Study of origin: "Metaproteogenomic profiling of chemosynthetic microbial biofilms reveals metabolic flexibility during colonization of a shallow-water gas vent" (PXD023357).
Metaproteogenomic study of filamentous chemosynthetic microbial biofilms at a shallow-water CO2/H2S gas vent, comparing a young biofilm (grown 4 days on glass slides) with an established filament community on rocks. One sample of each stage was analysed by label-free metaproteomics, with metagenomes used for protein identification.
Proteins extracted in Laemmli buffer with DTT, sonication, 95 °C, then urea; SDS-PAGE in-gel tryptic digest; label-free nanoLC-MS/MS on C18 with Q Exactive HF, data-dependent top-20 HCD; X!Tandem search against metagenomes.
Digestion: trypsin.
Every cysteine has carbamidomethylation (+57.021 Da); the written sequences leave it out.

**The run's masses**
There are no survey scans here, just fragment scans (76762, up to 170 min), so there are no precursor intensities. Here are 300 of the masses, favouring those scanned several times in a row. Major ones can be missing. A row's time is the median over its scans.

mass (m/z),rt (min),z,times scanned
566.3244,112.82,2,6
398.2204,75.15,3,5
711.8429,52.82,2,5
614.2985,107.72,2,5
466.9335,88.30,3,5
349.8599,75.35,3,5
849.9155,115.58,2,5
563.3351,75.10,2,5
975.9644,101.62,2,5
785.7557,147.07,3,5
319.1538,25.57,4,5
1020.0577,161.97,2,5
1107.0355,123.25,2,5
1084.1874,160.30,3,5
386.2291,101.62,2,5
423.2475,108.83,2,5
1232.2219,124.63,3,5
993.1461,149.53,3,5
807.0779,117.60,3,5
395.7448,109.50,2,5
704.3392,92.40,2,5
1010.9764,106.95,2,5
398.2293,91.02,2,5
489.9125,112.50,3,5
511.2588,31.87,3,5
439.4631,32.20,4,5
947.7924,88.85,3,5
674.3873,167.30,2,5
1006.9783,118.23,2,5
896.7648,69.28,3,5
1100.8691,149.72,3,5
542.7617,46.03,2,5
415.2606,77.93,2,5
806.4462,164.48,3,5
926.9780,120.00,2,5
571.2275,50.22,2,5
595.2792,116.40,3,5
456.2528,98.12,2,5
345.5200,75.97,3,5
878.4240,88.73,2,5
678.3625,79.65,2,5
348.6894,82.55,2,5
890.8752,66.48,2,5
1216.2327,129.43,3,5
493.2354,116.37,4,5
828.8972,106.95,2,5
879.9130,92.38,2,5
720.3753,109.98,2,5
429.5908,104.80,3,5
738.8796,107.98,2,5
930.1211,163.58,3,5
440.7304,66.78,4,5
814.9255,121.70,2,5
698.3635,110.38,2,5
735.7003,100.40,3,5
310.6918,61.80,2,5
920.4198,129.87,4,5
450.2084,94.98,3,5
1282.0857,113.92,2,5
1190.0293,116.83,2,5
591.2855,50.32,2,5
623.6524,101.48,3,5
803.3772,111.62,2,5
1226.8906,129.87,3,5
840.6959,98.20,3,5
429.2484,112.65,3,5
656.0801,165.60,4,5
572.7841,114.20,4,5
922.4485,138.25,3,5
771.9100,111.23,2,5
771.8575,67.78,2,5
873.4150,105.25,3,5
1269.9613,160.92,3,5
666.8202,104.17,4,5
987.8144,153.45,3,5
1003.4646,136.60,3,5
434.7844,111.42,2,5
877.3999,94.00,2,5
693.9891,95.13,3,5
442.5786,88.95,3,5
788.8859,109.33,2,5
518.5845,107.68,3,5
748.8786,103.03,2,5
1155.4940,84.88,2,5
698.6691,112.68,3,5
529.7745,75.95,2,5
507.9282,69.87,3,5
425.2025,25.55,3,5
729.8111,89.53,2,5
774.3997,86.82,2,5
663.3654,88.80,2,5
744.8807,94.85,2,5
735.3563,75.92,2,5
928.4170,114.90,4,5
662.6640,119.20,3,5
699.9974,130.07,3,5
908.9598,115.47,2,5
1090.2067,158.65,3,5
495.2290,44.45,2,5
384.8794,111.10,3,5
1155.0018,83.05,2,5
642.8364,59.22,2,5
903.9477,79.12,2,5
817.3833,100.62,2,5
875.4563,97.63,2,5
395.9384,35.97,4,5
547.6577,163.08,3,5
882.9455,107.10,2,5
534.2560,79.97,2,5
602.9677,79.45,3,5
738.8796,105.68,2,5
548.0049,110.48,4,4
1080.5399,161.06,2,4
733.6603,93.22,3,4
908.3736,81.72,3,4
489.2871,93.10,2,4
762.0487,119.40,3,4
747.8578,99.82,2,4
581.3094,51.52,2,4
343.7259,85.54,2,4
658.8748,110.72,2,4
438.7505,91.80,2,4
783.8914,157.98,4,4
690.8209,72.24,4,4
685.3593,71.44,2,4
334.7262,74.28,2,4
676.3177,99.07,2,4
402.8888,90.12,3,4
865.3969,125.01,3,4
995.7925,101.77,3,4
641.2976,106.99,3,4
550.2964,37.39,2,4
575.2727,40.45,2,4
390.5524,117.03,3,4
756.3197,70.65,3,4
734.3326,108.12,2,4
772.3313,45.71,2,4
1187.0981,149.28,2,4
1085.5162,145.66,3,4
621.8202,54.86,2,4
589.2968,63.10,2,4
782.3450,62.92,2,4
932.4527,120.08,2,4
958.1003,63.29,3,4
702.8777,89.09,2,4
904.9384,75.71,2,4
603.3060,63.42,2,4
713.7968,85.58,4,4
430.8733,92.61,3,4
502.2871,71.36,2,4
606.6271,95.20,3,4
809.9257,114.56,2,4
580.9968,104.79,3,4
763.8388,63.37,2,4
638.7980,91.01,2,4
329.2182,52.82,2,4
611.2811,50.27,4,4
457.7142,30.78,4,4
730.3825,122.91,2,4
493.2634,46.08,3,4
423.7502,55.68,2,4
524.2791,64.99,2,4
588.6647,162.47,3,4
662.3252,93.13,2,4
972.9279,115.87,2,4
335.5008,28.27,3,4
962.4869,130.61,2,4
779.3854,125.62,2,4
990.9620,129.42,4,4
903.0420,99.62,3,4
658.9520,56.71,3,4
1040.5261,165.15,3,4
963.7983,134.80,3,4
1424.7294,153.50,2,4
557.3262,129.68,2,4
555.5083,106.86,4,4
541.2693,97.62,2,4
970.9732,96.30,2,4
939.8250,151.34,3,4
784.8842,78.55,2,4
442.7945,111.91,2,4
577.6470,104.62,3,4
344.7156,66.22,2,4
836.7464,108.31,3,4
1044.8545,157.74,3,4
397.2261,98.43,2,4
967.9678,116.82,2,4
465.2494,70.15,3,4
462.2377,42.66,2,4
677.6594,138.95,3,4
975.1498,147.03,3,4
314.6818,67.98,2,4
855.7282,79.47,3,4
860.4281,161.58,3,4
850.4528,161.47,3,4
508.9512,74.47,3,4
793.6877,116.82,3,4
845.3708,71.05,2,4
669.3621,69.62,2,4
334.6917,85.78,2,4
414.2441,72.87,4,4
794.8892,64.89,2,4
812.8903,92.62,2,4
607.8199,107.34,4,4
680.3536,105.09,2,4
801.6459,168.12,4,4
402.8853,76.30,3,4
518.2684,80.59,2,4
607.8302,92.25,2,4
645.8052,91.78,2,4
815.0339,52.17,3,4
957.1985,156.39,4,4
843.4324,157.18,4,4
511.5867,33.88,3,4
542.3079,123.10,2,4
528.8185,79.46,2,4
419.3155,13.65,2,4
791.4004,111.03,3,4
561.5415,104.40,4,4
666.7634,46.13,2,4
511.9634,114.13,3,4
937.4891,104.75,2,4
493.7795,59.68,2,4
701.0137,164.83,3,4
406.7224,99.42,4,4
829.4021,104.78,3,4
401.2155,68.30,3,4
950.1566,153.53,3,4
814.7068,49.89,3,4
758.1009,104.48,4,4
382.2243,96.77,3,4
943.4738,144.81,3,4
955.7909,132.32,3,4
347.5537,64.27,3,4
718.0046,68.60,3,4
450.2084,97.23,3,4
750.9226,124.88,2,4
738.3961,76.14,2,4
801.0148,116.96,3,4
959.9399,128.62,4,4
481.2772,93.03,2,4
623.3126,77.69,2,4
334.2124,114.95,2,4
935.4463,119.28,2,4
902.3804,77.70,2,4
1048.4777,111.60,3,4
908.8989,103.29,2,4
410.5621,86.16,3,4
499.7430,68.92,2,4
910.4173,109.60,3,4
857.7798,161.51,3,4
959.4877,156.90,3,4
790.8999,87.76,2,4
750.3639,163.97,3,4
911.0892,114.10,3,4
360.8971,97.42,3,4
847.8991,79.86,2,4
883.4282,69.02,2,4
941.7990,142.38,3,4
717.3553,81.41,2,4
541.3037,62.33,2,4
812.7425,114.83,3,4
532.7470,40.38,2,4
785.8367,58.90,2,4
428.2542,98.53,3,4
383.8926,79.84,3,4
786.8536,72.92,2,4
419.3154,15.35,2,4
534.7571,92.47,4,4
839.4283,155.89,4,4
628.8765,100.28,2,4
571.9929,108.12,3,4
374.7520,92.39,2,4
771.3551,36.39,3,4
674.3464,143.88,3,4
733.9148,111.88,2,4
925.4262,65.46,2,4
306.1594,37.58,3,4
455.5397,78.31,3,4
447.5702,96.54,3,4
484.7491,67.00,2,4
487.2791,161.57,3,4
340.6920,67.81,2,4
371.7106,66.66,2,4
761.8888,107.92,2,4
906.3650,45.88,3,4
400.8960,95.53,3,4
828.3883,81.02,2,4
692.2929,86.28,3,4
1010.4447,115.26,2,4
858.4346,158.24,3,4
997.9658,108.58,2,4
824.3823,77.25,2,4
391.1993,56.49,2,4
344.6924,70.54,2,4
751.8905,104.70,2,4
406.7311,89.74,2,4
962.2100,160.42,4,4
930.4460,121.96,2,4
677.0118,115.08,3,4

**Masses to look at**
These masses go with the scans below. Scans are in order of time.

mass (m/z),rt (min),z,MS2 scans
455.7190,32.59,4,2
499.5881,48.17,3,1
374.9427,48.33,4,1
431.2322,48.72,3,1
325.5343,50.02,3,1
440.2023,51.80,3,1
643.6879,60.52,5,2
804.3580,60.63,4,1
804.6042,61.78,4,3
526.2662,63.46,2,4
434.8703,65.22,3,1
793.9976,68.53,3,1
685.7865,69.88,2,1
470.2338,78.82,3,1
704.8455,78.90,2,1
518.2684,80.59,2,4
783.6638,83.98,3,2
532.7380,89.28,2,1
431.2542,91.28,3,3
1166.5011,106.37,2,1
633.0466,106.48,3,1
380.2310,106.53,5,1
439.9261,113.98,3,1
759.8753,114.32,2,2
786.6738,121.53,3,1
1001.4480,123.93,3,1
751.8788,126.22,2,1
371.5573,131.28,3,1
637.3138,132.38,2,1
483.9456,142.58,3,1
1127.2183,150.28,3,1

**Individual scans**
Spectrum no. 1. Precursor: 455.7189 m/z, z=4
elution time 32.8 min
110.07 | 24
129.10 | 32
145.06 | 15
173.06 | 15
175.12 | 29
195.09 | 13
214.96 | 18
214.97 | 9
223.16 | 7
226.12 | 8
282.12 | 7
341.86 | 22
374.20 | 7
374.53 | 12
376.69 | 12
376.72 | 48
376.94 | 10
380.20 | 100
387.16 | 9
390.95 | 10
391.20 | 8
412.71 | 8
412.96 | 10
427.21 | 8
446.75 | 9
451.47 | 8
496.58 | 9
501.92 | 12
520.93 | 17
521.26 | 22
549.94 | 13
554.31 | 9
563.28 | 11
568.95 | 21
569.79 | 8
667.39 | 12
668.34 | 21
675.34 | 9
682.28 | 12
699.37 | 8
Suggested sequence: N(deam)GSGHIDDRDHLGNRR, probability 95%
Peak identities:
175.12: y1
376.72: y6^2
341.86: y8^3
569.79: y9^2
380.20: y9^3
501.92: y12^3
520.93: y13^3
390.95: y13^4
549.94: y14^3
412.71: y14^4
568.95: y15^3
173.06: b2
682.28: b7
675.34: y11-17^2
145.06: a2
451.47: p-17^4
195.09: int(GH)
282.12: int(SGH)
387.16: int(DDR)
110.07: immonium H
391.20: y13^4+i
412.96: y14^4+i
521.26: y13^3+i

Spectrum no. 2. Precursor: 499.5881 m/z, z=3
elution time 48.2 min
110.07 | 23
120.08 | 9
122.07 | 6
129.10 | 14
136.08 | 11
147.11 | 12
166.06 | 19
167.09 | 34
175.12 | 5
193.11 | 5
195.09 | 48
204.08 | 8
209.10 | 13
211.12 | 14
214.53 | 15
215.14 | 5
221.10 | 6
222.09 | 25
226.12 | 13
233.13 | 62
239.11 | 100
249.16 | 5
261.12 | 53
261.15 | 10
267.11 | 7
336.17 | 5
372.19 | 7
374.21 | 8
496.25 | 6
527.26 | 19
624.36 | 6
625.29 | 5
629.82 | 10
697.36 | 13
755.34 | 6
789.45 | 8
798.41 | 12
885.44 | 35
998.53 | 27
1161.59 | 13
Suggested sequence: THPYISTGLHENK, probability 99%
Peak identities:
147.11: y1
261.15: y2
527.26: y4
697.36: y6
798.41: y7
885.44: y8
998.53: y9
1161.59: y10
629.82: y11^2
239.11: b2
336.17: b3
129.10: y1-18
372.19: y3-18
221.10: b2-18
211.12: a2
233.13: int(PY-28)
261.12: int(PY)
267.11: int(HE)
374.21: int(PYI)
110.07: immonium H
136.08: immonium Y

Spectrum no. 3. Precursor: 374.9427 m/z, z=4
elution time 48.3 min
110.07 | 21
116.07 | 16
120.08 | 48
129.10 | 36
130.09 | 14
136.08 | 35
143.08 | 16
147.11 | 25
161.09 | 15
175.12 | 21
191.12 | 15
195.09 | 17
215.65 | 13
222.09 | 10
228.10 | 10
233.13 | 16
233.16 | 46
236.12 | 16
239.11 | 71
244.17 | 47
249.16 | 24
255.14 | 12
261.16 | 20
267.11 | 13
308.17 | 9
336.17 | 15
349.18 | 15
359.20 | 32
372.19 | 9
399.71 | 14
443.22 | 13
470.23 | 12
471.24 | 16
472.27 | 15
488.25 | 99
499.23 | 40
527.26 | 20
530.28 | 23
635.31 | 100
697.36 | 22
The same neutral mass as scan 2, in a different charge state and at about the same time. The peaks in common include that scan's b2, b3, y1, y2, y4 and y6.
Suggested sequence: THPYISTGLHENK, probability 99%
Peak identities:
147.11: y1
261.16: y2
527.26: y4
697.36: y6
349.18: y6^2
233.13: y6^3
399.71: y7^2
443.22: y8^2
239.11: b2
336.17: b3
499.23: b4
129.10: y1-18
130.09: y1-17
372.19: y3-18
308.17: a3
471.24: a4
110.07: immonium H
136.08: immonium Y

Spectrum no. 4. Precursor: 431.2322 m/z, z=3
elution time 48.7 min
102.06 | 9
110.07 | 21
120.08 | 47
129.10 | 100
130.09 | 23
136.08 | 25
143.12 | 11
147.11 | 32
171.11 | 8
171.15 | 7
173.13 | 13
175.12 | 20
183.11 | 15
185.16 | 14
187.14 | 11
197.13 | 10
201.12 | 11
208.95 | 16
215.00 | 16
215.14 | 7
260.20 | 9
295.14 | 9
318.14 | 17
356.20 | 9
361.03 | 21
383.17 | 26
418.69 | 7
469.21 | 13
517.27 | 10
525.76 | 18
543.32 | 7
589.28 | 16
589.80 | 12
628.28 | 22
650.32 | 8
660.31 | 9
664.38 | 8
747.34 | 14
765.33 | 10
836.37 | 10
Suggested sequence: LKLTAHGYCTK, probability 99%
Peak identities:
147.11: y1
628.28: y5
765.33: y6
383.17: y6^2
836.37: y7
418.69: y7^2
469.21: y8^2
525.76: y9^2
589.80: y10^2
129.10: y1-18
130.09: y1-17
110.07: immonium H
136.08: immonium Y

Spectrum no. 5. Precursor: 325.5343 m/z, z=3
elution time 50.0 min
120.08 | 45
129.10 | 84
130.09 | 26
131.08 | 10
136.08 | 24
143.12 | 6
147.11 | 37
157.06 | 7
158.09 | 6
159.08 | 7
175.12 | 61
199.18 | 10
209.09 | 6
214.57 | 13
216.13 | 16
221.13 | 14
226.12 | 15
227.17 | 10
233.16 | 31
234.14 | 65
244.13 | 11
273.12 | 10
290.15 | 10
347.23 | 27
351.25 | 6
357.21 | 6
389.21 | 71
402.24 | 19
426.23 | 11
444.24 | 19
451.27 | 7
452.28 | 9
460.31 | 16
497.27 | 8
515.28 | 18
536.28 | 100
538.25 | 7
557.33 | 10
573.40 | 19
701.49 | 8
Suggested sequence: ASDKLIISK, probability 99%
Peak identities:
147.11: y1
234.14: y2
347.23: y3
460.31: y4
573.40: y5
701.49: y6
351.25: y6^2
452.28: y8^2
159.08: b2
515.28: b5
129.10: y1-18
130.09: y1-17
216.13: y2-18
497.27: b5-18
131.08: a2
357.21: int(DKL)
444.24: int(SDKL)

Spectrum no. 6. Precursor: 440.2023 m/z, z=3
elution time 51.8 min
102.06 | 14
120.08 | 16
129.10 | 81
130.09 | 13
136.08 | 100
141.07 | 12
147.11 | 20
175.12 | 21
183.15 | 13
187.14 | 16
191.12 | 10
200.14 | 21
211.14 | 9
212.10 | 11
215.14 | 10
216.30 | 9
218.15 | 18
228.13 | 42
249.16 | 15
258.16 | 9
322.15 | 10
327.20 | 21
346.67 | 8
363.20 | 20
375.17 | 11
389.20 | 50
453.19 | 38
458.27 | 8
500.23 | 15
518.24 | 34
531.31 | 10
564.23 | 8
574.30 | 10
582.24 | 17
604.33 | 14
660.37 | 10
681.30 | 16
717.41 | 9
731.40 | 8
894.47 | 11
Suggested sequence: AKYPNYEMM(ox)R, probability 95%
Peak identities:
175.12: y1
322.15: y2
453.19: y3
582.24: y4
200.14: b2
363.20: b3
574.30: b5
258.16: y2-64
389.20: y3-64
518.24: y4-64
564.23: y4-18
681.30: y5-64
375.17: int(YPN)
102.06: immonium E
136.08: immonium Y

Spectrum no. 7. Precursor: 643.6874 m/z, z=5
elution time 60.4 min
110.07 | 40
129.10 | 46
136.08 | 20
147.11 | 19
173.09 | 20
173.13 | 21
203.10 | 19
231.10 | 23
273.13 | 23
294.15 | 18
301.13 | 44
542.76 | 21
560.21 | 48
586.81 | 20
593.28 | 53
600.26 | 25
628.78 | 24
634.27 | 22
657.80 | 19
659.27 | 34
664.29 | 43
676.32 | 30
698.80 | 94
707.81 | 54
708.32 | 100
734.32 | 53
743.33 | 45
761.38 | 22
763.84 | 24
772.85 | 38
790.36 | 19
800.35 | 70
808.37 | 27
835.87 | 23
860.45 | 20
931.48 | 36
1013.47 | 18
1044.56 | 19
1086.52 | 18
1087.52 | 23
Suggested sequence: HYDSGVQFGHAGASANSETETAEYKNNAMK, probability 90%
Peak identities:
147.11: y1
808.37: y14^2
301.13: b2
560.21: b5
659.27: b6
600.26: b11^2
628.78: b12^2
664.29: b13^2
707.81: b14^2
743.33: b15^2
800.35: b16^2
129.10: y1-18
698.80: b14-18^2
734.32: b15-18^2
273.13: a2
173.09: int(TA)
203.10: int(ET-28)
231.10: int(ET)
110.07: immonium H
136.08: immonium Y

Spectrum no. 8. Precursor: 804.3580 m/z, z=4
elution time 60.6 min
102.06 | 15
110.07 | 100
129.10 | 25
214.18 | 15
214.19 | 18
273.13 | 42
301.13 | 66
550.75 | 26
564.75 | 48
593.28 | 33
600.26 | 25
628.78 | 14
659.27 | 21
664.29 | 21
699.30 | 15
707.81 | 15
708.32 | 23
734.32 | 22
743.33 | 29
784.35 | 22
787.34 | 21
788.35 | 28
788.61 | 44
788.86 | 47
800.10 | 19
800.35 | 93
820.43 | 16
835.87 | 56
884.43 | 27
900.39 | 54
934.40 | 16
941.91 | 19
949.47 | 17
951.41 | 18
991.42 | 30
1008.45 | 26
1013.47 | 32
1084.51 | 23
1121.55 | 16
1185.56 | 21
The same neutral mass as scan 7, at another charge and at about the same time. Shared peaks include scan 7's b2, b6, b11^2, b12^2, b13^2, b14^2, b15^2 and b16^2.
Suggested sequence: HYDSGVQFGHAGASANSETETAEYKNNAMK, probability 90%
Peak identities:
1008.45: y19^2
301.13: b2
659.27: b6
787.34: b7
934.40: b8
991.42: b9
564.75: b10^2
600.26: b11^2
628.78: b12^2
664.29: b13^2
707.81: b14^2
743.33: b15^2
800.35: b16^2
129.10: y1-18
699.30: b14-17^2
734.32: b15-18^2
273.13: a2
800.10: p-17^4
102.06: immonium E
110.07: immonium H

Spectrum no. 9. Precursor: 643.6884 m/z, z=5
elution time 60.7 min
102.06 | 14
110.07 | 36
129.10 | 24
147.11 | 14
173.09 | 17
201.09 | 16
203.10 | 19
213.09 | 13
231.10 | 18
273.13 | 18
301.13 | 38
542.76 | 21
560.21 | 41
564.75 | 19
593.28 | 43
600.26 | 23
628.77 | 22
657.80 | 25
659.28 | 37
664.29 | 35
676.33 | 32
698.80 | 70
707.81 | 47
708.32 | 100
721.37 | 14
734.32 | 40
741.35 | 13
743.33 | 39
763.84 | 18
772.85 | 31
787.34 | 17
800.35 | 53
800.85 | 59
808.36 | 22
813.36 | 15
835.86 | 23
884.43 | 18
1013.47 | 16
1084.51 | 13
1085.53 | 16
The same neutral mass as scan 8, in a different charge state and at about the same time. The peaks in common include that scan's b7, b10^2, b11^2, b12^2, b13^2, b14^2, b15^2 and b16^2.
Suggested sequence: HYDSGVQFGHAGASANSETETAEYKNNAMK, probability 90%
Peak identities:
147.11: y1
808.36: y14^2
301.13: b2
560.21: b5
659.28: b6
787.34: b7
564.75: b10^2
600.26: b11^2
628.77: b12^2
664.29: b13^2
707.81: b14^2
743.33: b15^2
800.35: b16^2
129.10: y1-18
698.80: b14-18^2
734.32: b15-18^2
273.13: a2
173.09: int(TA)
201.09: int(AE)
203.10: int(ET-28)
213.09: int(ET-18)
231.10: int(ET)
102.06: immonium E
110.07: immonium H
800.85: b16^2+i

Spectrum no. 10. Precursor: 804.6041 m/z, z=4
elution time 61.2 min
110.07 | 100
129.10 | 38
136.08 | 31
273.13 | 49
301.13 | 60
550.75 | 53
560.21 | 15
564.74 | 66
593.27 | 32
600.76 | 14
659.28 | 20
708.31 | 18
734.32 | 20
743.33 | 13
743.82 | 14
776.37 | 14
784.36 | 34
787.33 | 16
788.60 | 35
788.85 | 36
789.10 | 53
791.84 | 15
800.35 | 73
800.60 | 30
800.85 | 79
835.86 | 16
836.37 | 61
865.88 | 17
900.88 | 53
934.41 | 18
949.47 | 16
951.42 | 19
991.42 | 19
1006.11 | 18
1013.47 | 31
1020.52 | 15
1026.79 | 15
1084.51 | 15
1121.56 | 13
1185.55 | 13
Suggested sequence: HYDSGVQFGHAGASANSETETAEYKN(deam)NAMK, probability 35%; HYDSGVQFGHAGASANSETETAEYKNN(deam)AMK, probability 30%; HYDSGVQFGHAGASAN(deam)SETETAEYKNNAMK, probability 15%; none of these, probability 20%
Peak identities, assuming the first:
865.88: y15^2
1026.79: y29^3
301.13: b2
560.21: b5
659.28: b6
787.33: b7
934.41: b8
991.42: b9
564.74: b10^2
743.33: b15^2
800.35: b16^2
129.10: y1-18
734.32: b15-18^2
791.84: b16-17^2
273.13: a2
110.07: immonium H
136.08: immonium Y
743.82: b15^2+i
800.85: b16^2+i

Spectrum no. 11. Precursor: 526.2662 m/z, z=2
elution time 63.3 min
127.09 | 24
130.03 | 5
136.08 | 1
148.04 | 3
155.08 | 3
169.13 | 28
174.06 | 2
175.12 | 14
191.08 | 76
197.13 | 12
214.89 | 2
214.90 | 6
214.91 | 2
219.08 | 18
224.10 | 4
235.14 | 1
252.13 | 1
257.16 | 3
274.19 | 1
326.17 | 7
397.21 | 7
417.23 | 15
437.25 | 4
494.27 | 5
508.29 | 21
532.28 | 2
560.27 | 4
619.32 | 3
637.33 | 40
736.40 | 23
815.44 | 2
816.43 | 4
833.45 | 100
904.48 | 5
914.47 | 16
Suggested sequence: M(ox)APVEAYVR, probability 99%
Peak identities:
175.12: y1
274.19: y2
437.25: y3
508.29: y4
637.33: y5
736.40: y6
833.45: y7
417.23: y7^2
904.48: y8
219.08: b2
257.16: y2-17
619.32: y5-18
815.44: y7-18
816.43: y7-17
155.08: b2-64
252.13: b3-64
191.08: a2
494.27: p-64^2
169.13: int(PV-28)
197.13: int(PV)
326.17: int(PVE)
397.21: int(APVE)
560.27: int(PVEAY)
136.08: immonium Y

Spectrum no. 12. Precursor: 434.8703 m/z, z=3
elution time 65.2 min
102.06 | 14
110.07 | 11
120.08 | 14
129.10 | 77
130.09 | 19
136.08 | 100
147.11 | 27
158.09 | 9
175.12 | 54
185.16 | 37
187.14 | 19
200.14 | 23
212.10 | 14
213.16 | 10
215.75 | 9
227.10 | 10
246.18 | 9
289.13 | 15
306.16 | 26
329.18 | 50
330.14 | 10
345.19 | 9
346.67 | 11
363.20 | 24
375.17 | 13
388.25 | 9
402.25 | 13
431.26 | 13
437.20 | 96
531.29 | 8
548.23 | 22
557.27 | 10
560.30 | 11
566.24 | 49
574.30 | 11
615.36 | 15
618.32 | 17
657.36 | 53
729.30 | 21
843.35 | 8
Compared with scan 6, the neutral mass is about 16.00 Da lighter. The peaks in common include scan 6's b2, b3, b5 and y1. Shifted by that mass: scan 6's y2 to 306.16, y3 to 437.20, y4 to 566.24.
Suggested sequence: AKYPNYEMMR, probability 98%
Peak identities:
175.12: y1
306.16: y2
437.20: y3
566.24: y4
729.30: y5
843.35: y6
200.14: b2
363.20: b3
574.30: b5
158.09: y1-17
289.13: y2-17
548.23: y4-18
345.19: b3-18
557.27: b5-17
212.10: int(PN)
375.17: int(YPN)
102.06: immonium E
136.08: immonium Y

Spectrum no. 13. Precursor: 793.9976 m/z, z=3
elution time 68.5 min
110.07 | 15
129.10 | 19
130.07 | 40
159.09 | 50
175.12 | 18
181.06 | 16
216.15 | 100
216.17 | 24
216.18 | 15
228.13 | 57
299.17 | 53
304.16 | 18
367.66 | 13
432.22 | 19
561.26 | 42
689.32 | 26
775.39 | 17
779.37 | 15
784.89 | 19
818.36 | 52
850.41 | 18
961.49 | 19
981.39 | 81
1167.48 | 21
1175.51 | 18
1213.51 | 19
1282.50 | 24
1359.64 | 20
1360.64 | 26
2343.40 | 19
Suggested sequence: IGEVHDGAATM(ox)DWM(diox)EQEQER, probability 85%; none of these, probability 15%
Peak identities:
175.12: y1
304.16: y2
432.22: y3
561.26: y4
689.32: y5
818.36: y6
981.39: y7
1167.48: y8
1282.50: y9
779.37: b8
850.41: b9
1213.51: b12
110.07: immonium H
159.09: immonium W

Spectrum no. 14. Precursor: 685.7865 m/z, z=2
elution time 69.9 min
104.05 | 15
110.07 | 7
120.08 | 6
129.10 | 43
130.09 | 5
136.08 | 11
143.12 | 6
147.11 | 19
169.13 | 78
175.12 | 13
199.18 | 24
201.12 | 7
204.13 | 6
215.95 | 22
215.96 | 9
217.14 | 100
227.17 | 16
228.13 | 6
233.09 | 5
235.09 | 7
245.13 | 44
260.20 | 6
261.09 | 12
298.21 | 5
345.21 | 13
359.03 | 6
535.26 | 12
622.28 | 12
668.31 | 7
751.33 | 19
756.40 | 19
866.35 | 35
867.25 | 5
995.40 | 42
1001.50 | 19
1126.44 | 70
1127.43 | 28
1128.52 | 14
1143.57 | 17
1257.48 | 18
Suggested sequence: IMMEDESCDLK, probability 99%
Peak identities:
147.11: y1
260.20: y2
535.26: y4
622.28: y5
751.33: y6
866.35: y7
995.40: y8
1126.44: y9
1257.48: y10
245.13: b2
129.10: y1-18
130.09: y1-17
217.14: a2
233.09: int(ME-28)
261.09: int(ME)
104.05: immonium M

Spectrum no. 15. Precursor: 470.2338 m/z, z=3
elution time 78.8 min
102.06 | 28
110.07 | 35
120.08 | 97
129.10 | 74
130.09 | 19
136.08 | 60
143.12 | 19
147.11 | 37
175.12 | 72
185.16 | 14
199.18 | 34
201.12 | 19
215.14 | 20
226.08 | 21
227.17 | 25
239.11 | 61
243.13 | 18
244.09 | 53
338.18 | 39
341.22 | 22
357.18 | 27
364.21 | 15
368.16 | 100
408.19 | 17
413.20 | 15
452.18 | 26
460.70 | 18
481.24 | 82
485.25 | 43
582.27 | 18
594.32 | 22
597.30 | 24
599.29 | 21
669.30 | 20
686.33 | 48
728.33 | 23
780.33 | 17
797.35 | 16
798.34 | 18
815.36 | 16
Suggested sequence: THEIIESNFYR, probability 99%
Peak identities:
175.12: y1
338.18: y2
485.25: y3
599.29: y4
686.33: y5
815.36: y6
408.19: y6^2
239.11: b2
368.16: b3
481.24: b4
594.32: b5
582.27: y4-17
669.30: y5-17
797.35: y6-18
798.34: y6-17
199.18: int(II-28)
215.14: int(EI-28)
227.17: int(II)
243.13: int(EI)
102.06: immonium E
110.07: immonium H
120.08: immonium F
136.08: immonium Y

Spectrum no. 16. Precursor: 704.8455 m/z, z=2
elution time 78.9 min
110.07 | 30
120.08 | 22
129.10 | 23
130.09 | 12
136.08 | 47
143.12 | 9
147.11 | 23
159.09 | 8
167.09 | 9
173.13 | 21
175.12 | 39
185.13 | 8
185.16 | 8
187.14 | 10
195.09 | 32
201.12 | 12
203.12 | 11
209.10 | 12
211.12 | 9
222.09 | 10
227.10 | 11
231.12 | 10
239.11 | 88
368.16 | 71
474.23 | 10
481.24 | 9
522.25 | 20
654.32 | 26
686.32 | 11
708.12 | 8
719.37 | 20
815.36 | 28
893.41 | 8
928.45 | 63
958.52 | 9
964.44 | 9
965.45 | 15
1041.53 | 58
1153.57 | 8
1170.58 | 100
The same neutral mass as scan 15, in a different charge state and at about the same time. Recurring here: that scan's b2, b3, b4, y1, y5 and y6.
Suggested sequence: THEIIESNFYR, probability 99%
Peak identities:
175.12: y1
686.32: y5
815.36: y6
928.45: y7
1041.53: y8
1170.58: y9
654.32: y10^2
239.11: b2
368.16: b3
481.24: b4
211.12: a2
110.07: immonium H
120.08: immonium F
136.08: immonium Y

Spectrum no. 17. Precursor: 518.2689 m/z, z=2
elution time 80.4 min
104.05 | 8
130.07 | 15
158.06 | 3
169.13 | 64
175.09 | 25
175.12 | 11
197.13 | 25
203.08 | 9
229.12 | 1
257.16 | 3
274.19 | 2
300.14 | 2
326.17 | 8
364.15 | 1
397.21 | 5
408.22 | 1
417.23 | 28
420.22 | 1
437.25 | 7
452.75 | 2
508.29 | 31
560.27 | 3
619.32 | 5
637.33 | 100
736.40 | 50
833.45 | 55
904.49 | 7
Relative to scan 11, this peptide measures about 15.99 Da lighter. The peaks in common include that scan's y2, y3, y4, y5, y6, y7, y7^2 and y8. Shifted by that mass: that scan's b2 to 203.08.
Suggested sequence: MAPVEAYVR, probability 99%
Peak identities:
175.12: y1
274.19: y2
437.25: y3
508.29: y4
637.33: y5
736.40: y6
833.45: y7
417.23: y7^2
904.49: y8
452.75: y8^2
203.08: b2
300.14: b3
257.16: y2-17
420.22: y3-17
619.32: y5-18
408.22: y7-18^2
175.09: a2
169.13: int(PV-28)
197.13: int(PV)
229.12: int(VE)
326.17: int(PVE)
364.15: int(EAY)
397.21: int(APVE)
560.27: int(PVEAY)
104.05: immonium M

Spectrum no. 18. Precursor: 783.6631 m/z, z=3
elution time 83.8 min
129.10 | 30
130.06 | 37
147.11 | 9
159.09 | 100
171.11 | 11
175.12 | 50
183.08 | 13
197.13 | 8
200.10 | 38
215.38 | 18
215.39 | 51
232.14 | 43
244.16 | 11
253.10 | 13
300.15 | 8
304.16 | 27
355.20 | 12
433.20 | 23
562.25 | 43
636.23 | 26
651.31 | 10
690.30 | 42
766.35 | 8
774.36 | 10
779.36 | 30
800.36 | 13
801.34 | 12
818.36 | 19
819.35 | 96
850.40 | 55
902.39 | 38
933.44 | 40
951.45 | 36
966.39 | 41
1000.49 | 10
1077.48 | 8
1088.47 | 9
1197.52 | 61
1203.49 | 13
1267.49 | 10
Relative to scan 13, the neutral mass is about 31.00 Da lighter. Recurring here: that scan's b8, b9, y1 and y2.
Suggested sequence: IGEVHDGAATMDWM(ox)EQEQ(deam)ER, probability 98%
Peak identities:
175.12: y1
304.16: y2
433.20: y3
562.25: y4
690.30: y5
819.35: y6
966.39: y7
1267.49: y9
171.11: b2
300.15: b3
651.31: b6
779.36: b8
850.40: b9
951.45: b10
1197.52: b12
801.34: y6-18
902.39: y7-64
1088.47: y8-64
1203.49: y9-64
933.44: b10-18
200.10: int(GAA)
159.09: immonium W

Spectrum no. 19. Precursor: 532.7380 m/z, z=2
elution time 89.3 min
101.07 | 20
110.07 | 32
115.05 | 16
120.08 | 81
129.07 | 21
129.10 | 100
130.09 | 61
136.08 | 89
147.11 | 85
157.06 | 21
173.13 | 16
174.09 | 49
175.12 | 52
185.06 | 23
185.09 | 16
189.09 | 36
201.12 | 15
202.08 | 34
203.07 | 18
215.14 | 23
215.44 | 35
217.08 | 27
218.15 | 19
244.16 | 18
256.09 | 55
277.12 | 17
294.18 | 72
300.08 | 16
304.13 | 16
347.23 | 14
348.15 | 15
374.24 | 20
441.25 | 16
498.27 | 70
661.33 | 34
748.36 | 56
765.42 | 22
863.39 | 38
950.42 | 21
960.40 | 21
Suggested sequence: NSDSYGFFK, probability 99%
Peak identities:
147.11: y1
294.18: y2
441.25: y3
498.27: y4
661.33: y5
748.36: y6
863.39: y7
950.42: y8
202.08: b2
129.10: y1-18
130.09: y1-17
185.06: b2-17
300.08: b3-17
174.09: a2
203.07: int(SD)
120.08: immonium F
136.08: immonium Y

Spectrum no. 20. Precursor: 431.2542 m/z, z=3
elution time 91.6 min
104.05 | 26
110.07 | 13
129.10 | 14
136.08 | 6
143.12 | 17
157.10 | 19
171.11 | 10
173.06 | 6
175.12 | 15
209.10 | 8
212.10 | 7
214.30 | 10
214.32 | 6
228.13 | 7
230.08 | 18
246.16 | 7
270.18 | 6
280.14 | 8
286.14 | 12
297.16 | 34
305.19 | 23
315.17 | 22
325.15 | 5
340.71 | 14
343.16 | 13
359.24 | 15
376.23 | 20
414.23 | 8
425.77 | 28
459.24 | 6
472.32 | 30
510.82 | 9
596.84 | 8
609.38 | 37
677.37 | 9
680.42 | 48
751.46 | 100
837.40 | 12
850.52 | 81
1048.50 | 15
Suggested sequence: VGDGIVAAHIIAR, probability 50%; VGDGLVAAHIIAR, probability 50%
Peak identities, assuming the first:
175.12: y1
246.16: y2
359.24: y3
472.32: y4
609.38: y5
305.19: y5^2
680.42: y6
340.71: y6^2
751.46: y7
376.23: y7^2
850.52: y8
425.77: y8^2
510.82: y10^2
596.84: y12^2
157.10: b2
129.10: a2
143.12: int(GI-28)
171.11: int(GI)
173.06: int(GD)
209.10: int(AH)
230.08: int(GDG)
270.18: int(GIV)
280.14: int(AAH)
286.14: int(DGI)
343.16: int(GDGI)
110.07: immonium H

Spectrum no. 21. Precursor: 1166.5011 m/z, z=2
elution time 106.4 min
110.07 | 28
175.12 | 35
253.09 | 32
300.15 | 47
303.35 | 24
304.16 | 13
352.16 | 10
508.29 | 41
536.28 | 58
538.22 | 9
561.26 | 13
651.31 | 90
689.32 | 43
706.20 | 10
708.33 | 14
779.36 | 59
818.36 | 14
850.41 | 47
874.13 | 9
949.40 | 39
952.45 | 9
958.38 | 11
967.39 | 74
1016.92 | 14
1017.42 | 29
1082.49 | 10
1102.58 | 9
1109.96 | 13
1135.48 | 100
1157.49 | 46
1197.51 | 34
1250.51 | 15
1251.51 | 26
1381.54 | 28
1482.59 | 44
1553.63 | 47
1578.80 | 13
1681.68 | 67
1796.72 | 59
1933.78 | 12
Against scan 18, the neutral mass is about 16.98 Da lighter. The peaks in common include scan 18's b3, b6, b8, b9, b12, y1 and y2. Moved by the same mass: that scan's y7 to 949.40, y9 to 1250.51.
Suggested sequence: IGEVHDGAATMDWMEQEQER, probability 99%
Peak identities:
175.12: y1
304.16: y2
561.26: y4
689.32: y5
818.36: y6
949.40: y7
1135.48: y8
1250.51: y9
1381.54: y10
1482.59: y11
1553.63: y12
1681.68: y14
1796.72: y15
1933.78: y16
967.39: y16^2
1016.92: y17^2
1109.96: y19^2
300.15: b3
536.28: b5
651.31: b6
708.33: b7
779.36: b8
850.41: b9
1082.49: b11
1197.51: b12
958.38: y16-18^2
508.29: a5
1157.49: p-18^2
253.09: int(HD)
352.16: int(VHD)
110.07: immonium H
1017.42: y17^2+i

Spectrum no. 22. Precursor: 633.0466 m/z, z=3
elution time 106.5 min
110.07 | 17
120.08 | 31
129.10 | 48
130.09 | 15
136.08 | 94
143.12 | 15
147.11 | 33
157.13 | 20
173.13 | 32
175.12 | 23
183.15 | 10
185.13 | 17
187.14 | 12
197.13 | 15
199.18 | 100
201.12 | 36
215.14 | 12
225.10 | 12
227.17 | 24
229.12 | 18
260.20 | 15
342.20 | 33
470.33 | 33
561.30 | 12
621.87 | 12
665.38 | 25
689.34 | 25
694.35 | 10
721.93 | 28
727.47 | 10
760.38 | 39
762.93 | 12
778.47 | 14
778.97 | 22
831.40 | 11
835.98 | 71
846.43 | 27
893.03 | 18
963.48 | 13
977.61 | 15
Suggested sequence: LIDIISHQHIEKPLLK, probability 99%
Peak identities:
147.11: y1
260.20: y2
187.14: y3^2
470.33: y4
727.47: y6
977.61: y8
621.87: y10^2
665.38: y11^2
721.93: y12^2
778.47: y13^2
835.98: y14^2
227.17: b2
342.20: b3
762.93: b13^2
129.10: y1-18
130.09: y1-17
199.18: a2
173.13: int(IS-28)
201.12: int(IS)
225.10: int(SH)
229.12: int(ID)
110.07: immonium H
778.97: y13^2+i

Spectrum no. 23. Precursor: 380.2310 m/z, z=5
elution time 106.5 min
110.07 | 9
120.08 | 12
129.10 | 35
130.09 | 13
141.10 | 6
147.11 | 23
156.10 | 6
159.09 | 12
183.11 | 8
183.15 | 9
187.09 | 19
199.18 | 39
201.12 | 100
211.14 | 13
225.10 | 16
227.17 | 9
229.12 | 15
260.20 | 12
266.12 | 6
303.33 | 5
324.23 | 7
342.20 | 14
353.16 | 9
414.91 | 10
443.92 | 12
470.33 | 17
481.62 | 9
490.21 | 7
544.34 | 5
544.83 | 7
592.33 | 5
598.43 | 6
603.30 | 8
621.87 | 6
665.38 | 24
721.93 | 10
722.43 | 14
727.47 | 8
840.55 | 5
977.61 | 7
The same neutral mass as scan 22, at another charge and at about the same time. Shared peaks include that scan's y1, y2, y4, y6, y8, y10^2, y11^2 and y12^2.
Suggested sequence: LIDIISHQHIEKPLLK, probability 99%
Peak identities:
147.11: y1
260.20: y2
470.33: y4
598.43: y5
727.47: y6
840.55: y7
977.61: y8
621.87: y10^2
414.91: y10^3
665.38: y11^2
443.92: y11^3
721.93: y12^2
481.62: y12^3
227.17: b2
342.20: b3
129.10: y1-18
130.09: y1-17
544.34: y9-18^2
544.83: y9-17^2
199.18: a2
183.11: int(IS-18)
183.15: int(PL-28)
201.12: int(IS)
211.14: int(PL)
225.10: int(SH)
229.12: int(ID)
266.12: int(HQ)
324.23: int(PLL)
353.16: int(SHQ)
490.21: int(SHQH)
110.07: immonium H
722.43: y12^2+i

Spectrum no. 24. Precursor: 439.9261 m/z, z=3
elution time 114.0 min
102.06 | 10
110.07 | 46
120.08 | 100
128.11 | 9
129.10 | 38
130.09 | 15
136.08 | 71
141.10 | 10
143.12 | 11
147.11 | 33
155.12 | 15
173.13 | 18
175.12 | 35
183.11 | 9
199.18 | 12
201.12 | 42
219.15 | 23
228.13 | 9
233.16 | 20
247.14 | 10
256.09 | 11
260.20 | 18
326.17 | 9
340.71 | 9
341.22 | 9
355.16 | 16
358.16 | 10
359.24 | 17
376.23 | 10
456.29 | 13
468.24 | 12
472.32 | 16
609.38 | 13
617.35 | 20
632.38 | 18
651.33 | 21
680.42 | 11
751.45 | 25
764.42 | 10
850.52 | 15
Suggested sequence: (+26)-VGDGIVAAHIIAR, probability 45%; (+26)-VGDGLVAAHIIAR, probability 45%
Peak identities, assuming the first:
175.12: y1
359.24: y3
472.32: y4
609.38: y5
680.42: y6
340.71: y6^2
751.45: y7
376.23: y7^2
850.52: y8
183.11: b2
355.16: b4
468.24: b5
155.12: a2
341.22: int(GIVA)
110.07: immonium H

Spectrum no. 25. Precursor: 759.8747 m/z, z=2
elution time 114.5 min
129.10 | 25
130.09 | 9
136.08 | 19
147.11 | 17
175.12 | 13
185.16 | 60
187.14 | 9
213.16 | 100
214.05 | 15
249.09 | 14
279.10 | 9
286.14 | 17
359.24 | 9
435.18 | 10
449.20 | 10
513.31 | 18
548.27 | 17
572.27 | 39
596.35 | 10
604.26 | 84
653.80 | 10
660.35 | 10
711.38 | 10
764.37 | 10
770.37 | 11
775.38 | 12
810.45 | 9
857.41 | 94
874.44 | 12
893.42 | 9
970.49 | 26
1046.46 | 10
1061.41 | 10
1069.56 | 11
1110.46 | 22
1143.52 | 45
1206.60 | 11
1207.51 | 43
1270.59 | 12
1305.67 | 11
Suggested sequence: LVVPGCEANM(ox)WVK, probability 99%
Peak identities:
147.11: y1
764.37: y6
893.42: y7
1110.46: y9
1207.51: y10
604.26: y10^2
653.80: y11^2
213.16: b2
129.10: y1-18
130.09: y1-17
1046.46: y9-64
1143.52: y10-64
572.27: y10-64^2
185.16: a2

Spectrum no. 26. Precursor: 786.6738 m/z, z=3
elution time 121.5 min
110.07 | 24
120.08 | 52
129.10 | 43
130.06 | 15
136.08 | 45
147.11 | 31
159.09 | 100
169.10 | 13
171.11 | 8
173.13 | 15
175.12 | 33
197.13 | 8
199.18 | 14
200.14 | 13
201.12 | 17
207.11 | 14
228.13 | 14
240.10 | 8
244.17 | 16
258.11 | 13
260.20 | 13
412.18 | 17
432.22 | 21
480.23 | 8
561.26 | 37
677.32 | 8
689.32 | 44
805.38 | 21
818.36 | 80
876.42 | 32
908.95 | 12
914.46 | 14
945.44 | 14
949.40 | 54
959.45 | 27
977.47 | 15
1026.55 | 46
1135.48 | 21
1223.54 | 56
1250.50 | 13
Suggested sequence: (+26)-IGEVHDGAATMDWMEQEQER, probability 45%; none of these, probability 55%
Peak identities:
175.12: y1
432.22: y3
561.26: y4
689.32: y5
818.36: y6
949.40: y7
1135.48: y8
1250.50: y9
197.13: b2
677.32: b6
805.38: b8
876.42: b9
977.47: b10
1223.54: b12
959.45: b10-18
480.23: b10-18^2
240.10: int(EQ-18)
258.11: int(EQ)
110.07: immonium H
159.09: immonium W

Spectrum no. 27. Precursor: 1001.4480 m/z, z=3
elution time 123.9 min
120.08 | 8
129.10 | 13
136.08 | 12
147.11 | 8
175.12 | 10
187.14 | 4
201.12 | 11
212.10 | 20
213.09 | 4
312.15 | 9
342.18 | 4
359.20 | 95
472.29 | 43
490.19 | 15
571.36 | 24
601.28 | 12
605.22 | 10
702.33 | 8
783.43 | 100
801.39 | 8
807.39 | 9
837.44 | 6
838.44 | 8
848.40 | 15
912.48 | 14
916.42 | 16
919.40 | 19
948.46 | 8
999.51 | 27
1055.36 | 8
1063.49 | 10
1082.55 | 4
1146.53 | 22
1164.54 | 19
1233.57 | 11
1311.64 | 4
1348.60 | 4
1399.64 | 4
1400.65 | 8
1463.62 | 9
Suggested sequence: DLEKDTVDFTPNYDDSM(ox)SEPDVLPSR with an M+1 precursor, probability 99%
Peak identities:
175.12: y1
359.20: y3
472.29: y4
571.36: y5
783.43: y7
912.48: y8
999.51: y9
1233.57: y11
1348.60: y12
1463.62: y13
919.40: y16^2
601.28: b5
702.33: b6
801.39: b7
916.42: b8
1063.49: b9
1164.54: b10
342.18: y3-17
1082.55: y10-64
1399.64: y13-64
201.12: a2
212.10: int(PN)
213.09: int(PD)
312.15: int(PDV)
490.19: int(PNYD)
605.22: int(PNYDD)
120.08: immonium F
136.08: immonium Y
1400.65: y13-64+i

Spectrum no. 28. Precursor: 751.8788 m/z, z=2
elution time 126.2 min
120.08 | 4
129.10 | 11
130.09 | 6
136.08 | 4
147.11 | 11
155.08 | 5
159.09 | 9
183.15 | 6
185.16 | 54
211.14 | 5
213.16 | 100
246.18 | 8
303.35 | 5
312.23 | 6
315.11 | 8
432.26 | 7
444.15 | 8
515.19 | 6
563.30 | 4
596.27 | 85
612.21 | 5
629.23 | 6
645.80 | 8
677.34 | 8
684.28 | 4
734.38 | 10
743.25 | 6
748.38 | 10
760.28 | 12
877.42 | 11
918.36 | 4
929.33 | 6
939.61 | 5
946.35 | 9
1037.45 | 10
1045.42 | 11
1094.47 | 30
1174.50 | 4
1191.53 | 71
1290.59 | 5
Relative to scan 25, the neutral mass is about 15.99 Da lighter. The peaks in common include that scan's b2 and y1. Moved by the same mass, divided by the ion's charge: scan 25's y6 to 748.38, y7 to 877.42, y9 to 1094.47, y10 to 1191.53, y10^2 to 596.27.
Suggested sequence: LVVPGCEANMWVK, probability 99%
Peak identities:
147.11: y1
246.18: y2
432.26: y3
563.30: y4
677.34: y5
748.38: y6
877.42: y7
1037.45: y8
1094.47: y9
1191.53: y10
596.27: y10^2
1290.59: y11
645.80: y11^2
213.16: b2
312.23: b3
129.10: y1-18
130.09: y1-17
1174.50: y10-17
185.16: a2
155.08: int(PG)
315.11: int(PGC)
444.15: int(PGCE)
515.19: int(PGCEA)
629.23: int(PGCEAN)
159.09: immonium W

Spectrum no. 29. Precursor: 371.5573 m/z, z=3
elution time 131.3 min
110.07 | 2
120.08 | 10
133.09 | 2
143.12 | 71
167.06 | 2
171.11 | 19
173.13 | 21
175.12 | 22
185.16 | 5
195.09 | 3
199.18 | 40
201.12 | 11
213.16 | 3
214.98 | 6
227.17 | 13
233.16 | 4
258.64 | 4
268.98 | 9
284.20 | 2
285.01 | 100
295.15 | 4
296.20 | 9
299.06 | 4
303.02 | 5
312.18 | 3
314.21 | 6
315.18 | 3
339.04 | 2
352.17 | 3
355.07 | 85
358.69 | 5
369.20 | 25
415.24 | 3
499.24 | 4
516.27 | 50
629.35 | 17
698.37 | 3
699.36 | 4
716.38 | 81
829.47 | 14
Suggested sequence: AVILSLFGHR, probability 99%
Peak identities:
175.12: y1
312.18: y2
369.20: y3
516.27: y4
258.64: y4^2
629.35: y5
315.18: y5^2
716.38: y6
358.69: y6^2
829.47: y7
415.24: y7^2
171.11: b2
284.20: b3
295.15: y2-17
352.17: y3-17
499.24: y4-17
698.37: y6-18
699.36: y6-17
143.12: a2
173.13: int(LS-28)
185.16: int(VI-28)
195.09: int(GH)
199.18: int(IL-28)
201.12: int(LS)
213.16: int(VI)
227.17: int(IL)
296.20: int(ILS-18)
314.21: int(ILS)
110.07: immonium H
120.08: immonium F

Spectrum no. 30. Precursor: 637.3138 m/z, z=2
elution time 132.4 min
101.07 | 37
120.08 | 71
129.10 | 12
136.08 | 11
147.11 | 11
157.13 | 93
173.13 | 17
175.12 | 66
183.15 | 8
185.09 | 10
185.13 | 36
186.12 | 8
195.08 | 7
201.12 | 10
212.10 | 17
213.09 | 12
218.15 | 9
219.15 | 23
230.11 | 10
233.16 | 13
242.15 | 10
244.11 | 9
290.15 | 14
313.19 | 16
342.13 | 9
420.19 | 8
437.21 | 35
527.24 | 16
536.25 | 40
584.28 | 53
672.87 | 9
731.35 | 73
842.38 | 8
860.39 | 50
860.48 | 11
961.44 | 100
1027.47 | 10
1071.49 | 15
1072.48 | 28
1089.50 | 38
Suggested sequence: ALQTQ(deam)FFFDR, probability 99%
Peak identities:
175.12: y1
290.15: y2
437.21: y3
584.28: y4
731.35: y5
860.39: y6
961.44: y7
1089.50: y8
185.13: b2
313.19: b3
420.19: y3-17
842.38: y6-18
1071.49: y8-18
1072.48: y8-17
536.25: y8-18^2
157.13: a2
212.10: int(QT-18)
230.11: int(QT)
242.15: int(LQ)
101.07: immonium Q
120.08: immonium F

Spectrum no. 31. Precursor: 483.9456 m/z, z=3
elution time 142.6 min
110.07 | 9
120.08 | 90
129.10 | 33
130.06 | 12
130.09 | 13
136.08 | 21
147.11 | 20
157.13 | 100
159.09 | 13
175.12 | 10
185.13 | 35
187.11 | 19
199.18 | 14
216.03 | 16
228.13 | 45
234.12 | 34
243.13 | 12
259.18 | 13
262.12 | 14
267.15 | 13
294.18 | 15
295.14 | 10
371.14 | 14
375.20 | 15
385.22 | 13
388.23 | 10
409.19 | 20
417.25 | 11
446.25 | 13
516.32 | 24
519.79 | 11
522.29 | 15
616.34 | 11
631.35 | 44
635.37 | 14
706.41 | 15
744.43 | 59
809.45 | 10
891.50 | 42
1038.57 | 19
Suggested sequence: ALINFFLDVNRK, probability 99%
Peak identities:
147.11: y1
417.25: y3
516.32: y4
631.35: y5
744.43: y6
891.50: y7
446.25: y7^2
1038.57: y8
519.79: y8^2
185.13: b2
129.10: y1-18
130.09: y1-17
157.13: a2
228.13: int(IN)
234.12: int(NF-28)
262.12: int(NF)
267.15: int(FF-28)
295.14: int(FF)
375.20: int(INF)
409.19: int(NFF)
120.08: immonium F

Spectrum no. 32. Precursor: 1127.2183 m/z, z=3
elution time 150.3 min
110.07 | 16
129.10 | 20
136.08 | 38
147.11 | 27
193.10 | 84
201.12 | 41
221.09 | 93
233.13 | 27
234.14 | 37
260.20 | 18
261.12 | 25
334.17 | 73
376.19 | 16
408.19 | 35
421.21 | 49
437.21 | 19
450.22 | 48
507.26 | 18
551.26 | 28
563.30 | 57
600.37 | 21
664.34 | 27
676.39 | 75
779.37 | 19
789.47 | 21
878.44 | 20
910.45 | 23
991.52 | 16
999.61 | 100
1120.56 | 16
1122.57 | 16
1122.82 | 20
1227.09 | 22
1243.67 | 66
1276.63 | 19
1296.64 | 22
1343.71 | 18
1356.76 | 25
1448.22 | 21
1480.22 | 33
Suggested sequence: unknown

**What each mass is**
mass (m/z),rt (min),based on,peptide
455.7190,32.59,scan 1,N(deam)GSGHIDDRDHLGNRR
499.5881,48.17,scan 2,THPYISTGLHENK
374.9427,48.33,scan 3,THPYISTGLHENK
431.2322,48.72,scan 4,LKLTAHGYCTK
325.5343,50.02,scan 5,ASDKLIISK
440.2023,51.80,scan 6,AKYPNYEMM(ox)R
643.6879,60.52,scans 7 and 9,HYDSGVQFGHAGASANSETETAEYKNNAMK
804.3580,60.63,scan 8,HYDSGVQFGHAGASANSETETAEYKNNAMK
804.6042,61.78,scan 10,HYDSGVQFGHAGASANSETETAEYKN(deam)NAMK (only a guess)
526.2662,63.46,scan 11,M(ox)APVEAYVR
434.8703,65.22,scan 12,AKYPNYEMMR
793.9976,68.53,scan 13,IGEVHDGAATM(ox)DWM(diox)EQEQER
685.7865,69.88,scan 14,IMMEDESCDLK
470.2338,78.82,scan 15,THEIIESNFYR
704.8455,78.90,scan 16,THEIIESNFYR
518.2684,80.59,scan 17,MAPVEAYVR
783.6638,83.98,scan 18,IGEVHDGAATMDWM(ox)EQEQ(deam)ER
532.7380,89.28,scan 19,NSDSYGFFK
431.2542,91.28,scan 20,VGDGIVAAHIIAR (I or L uncertain)
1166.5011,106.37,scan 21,IGEVHDGAATMDWMEQEQER
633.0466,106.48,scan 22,LIDIISHQHIEKPLLK
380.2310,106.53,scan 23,LIDIISHQHIEKPLLK
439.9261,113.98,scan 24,(+26)-VGDGIVAAHIIAR (I or L uncertain)
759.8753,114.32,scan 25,LVVPGCEANM(ox)WVK
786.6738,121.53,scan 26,(+26)-IGEVHDGAATMDWMEQEQER (only a guess)
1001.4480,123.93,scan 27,DLEKDTVDFTPNYDDSM(ox)SEPDVLPSR with an M+1 precursor
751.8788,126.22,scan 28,LVVPGCEANMWVK
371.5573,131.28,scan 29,AVILSLFGHR
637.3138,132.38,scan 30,ALQTQ(deam)FFFDR
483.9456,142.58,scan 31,ALINFFLDVNRK
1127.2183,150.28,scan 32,no label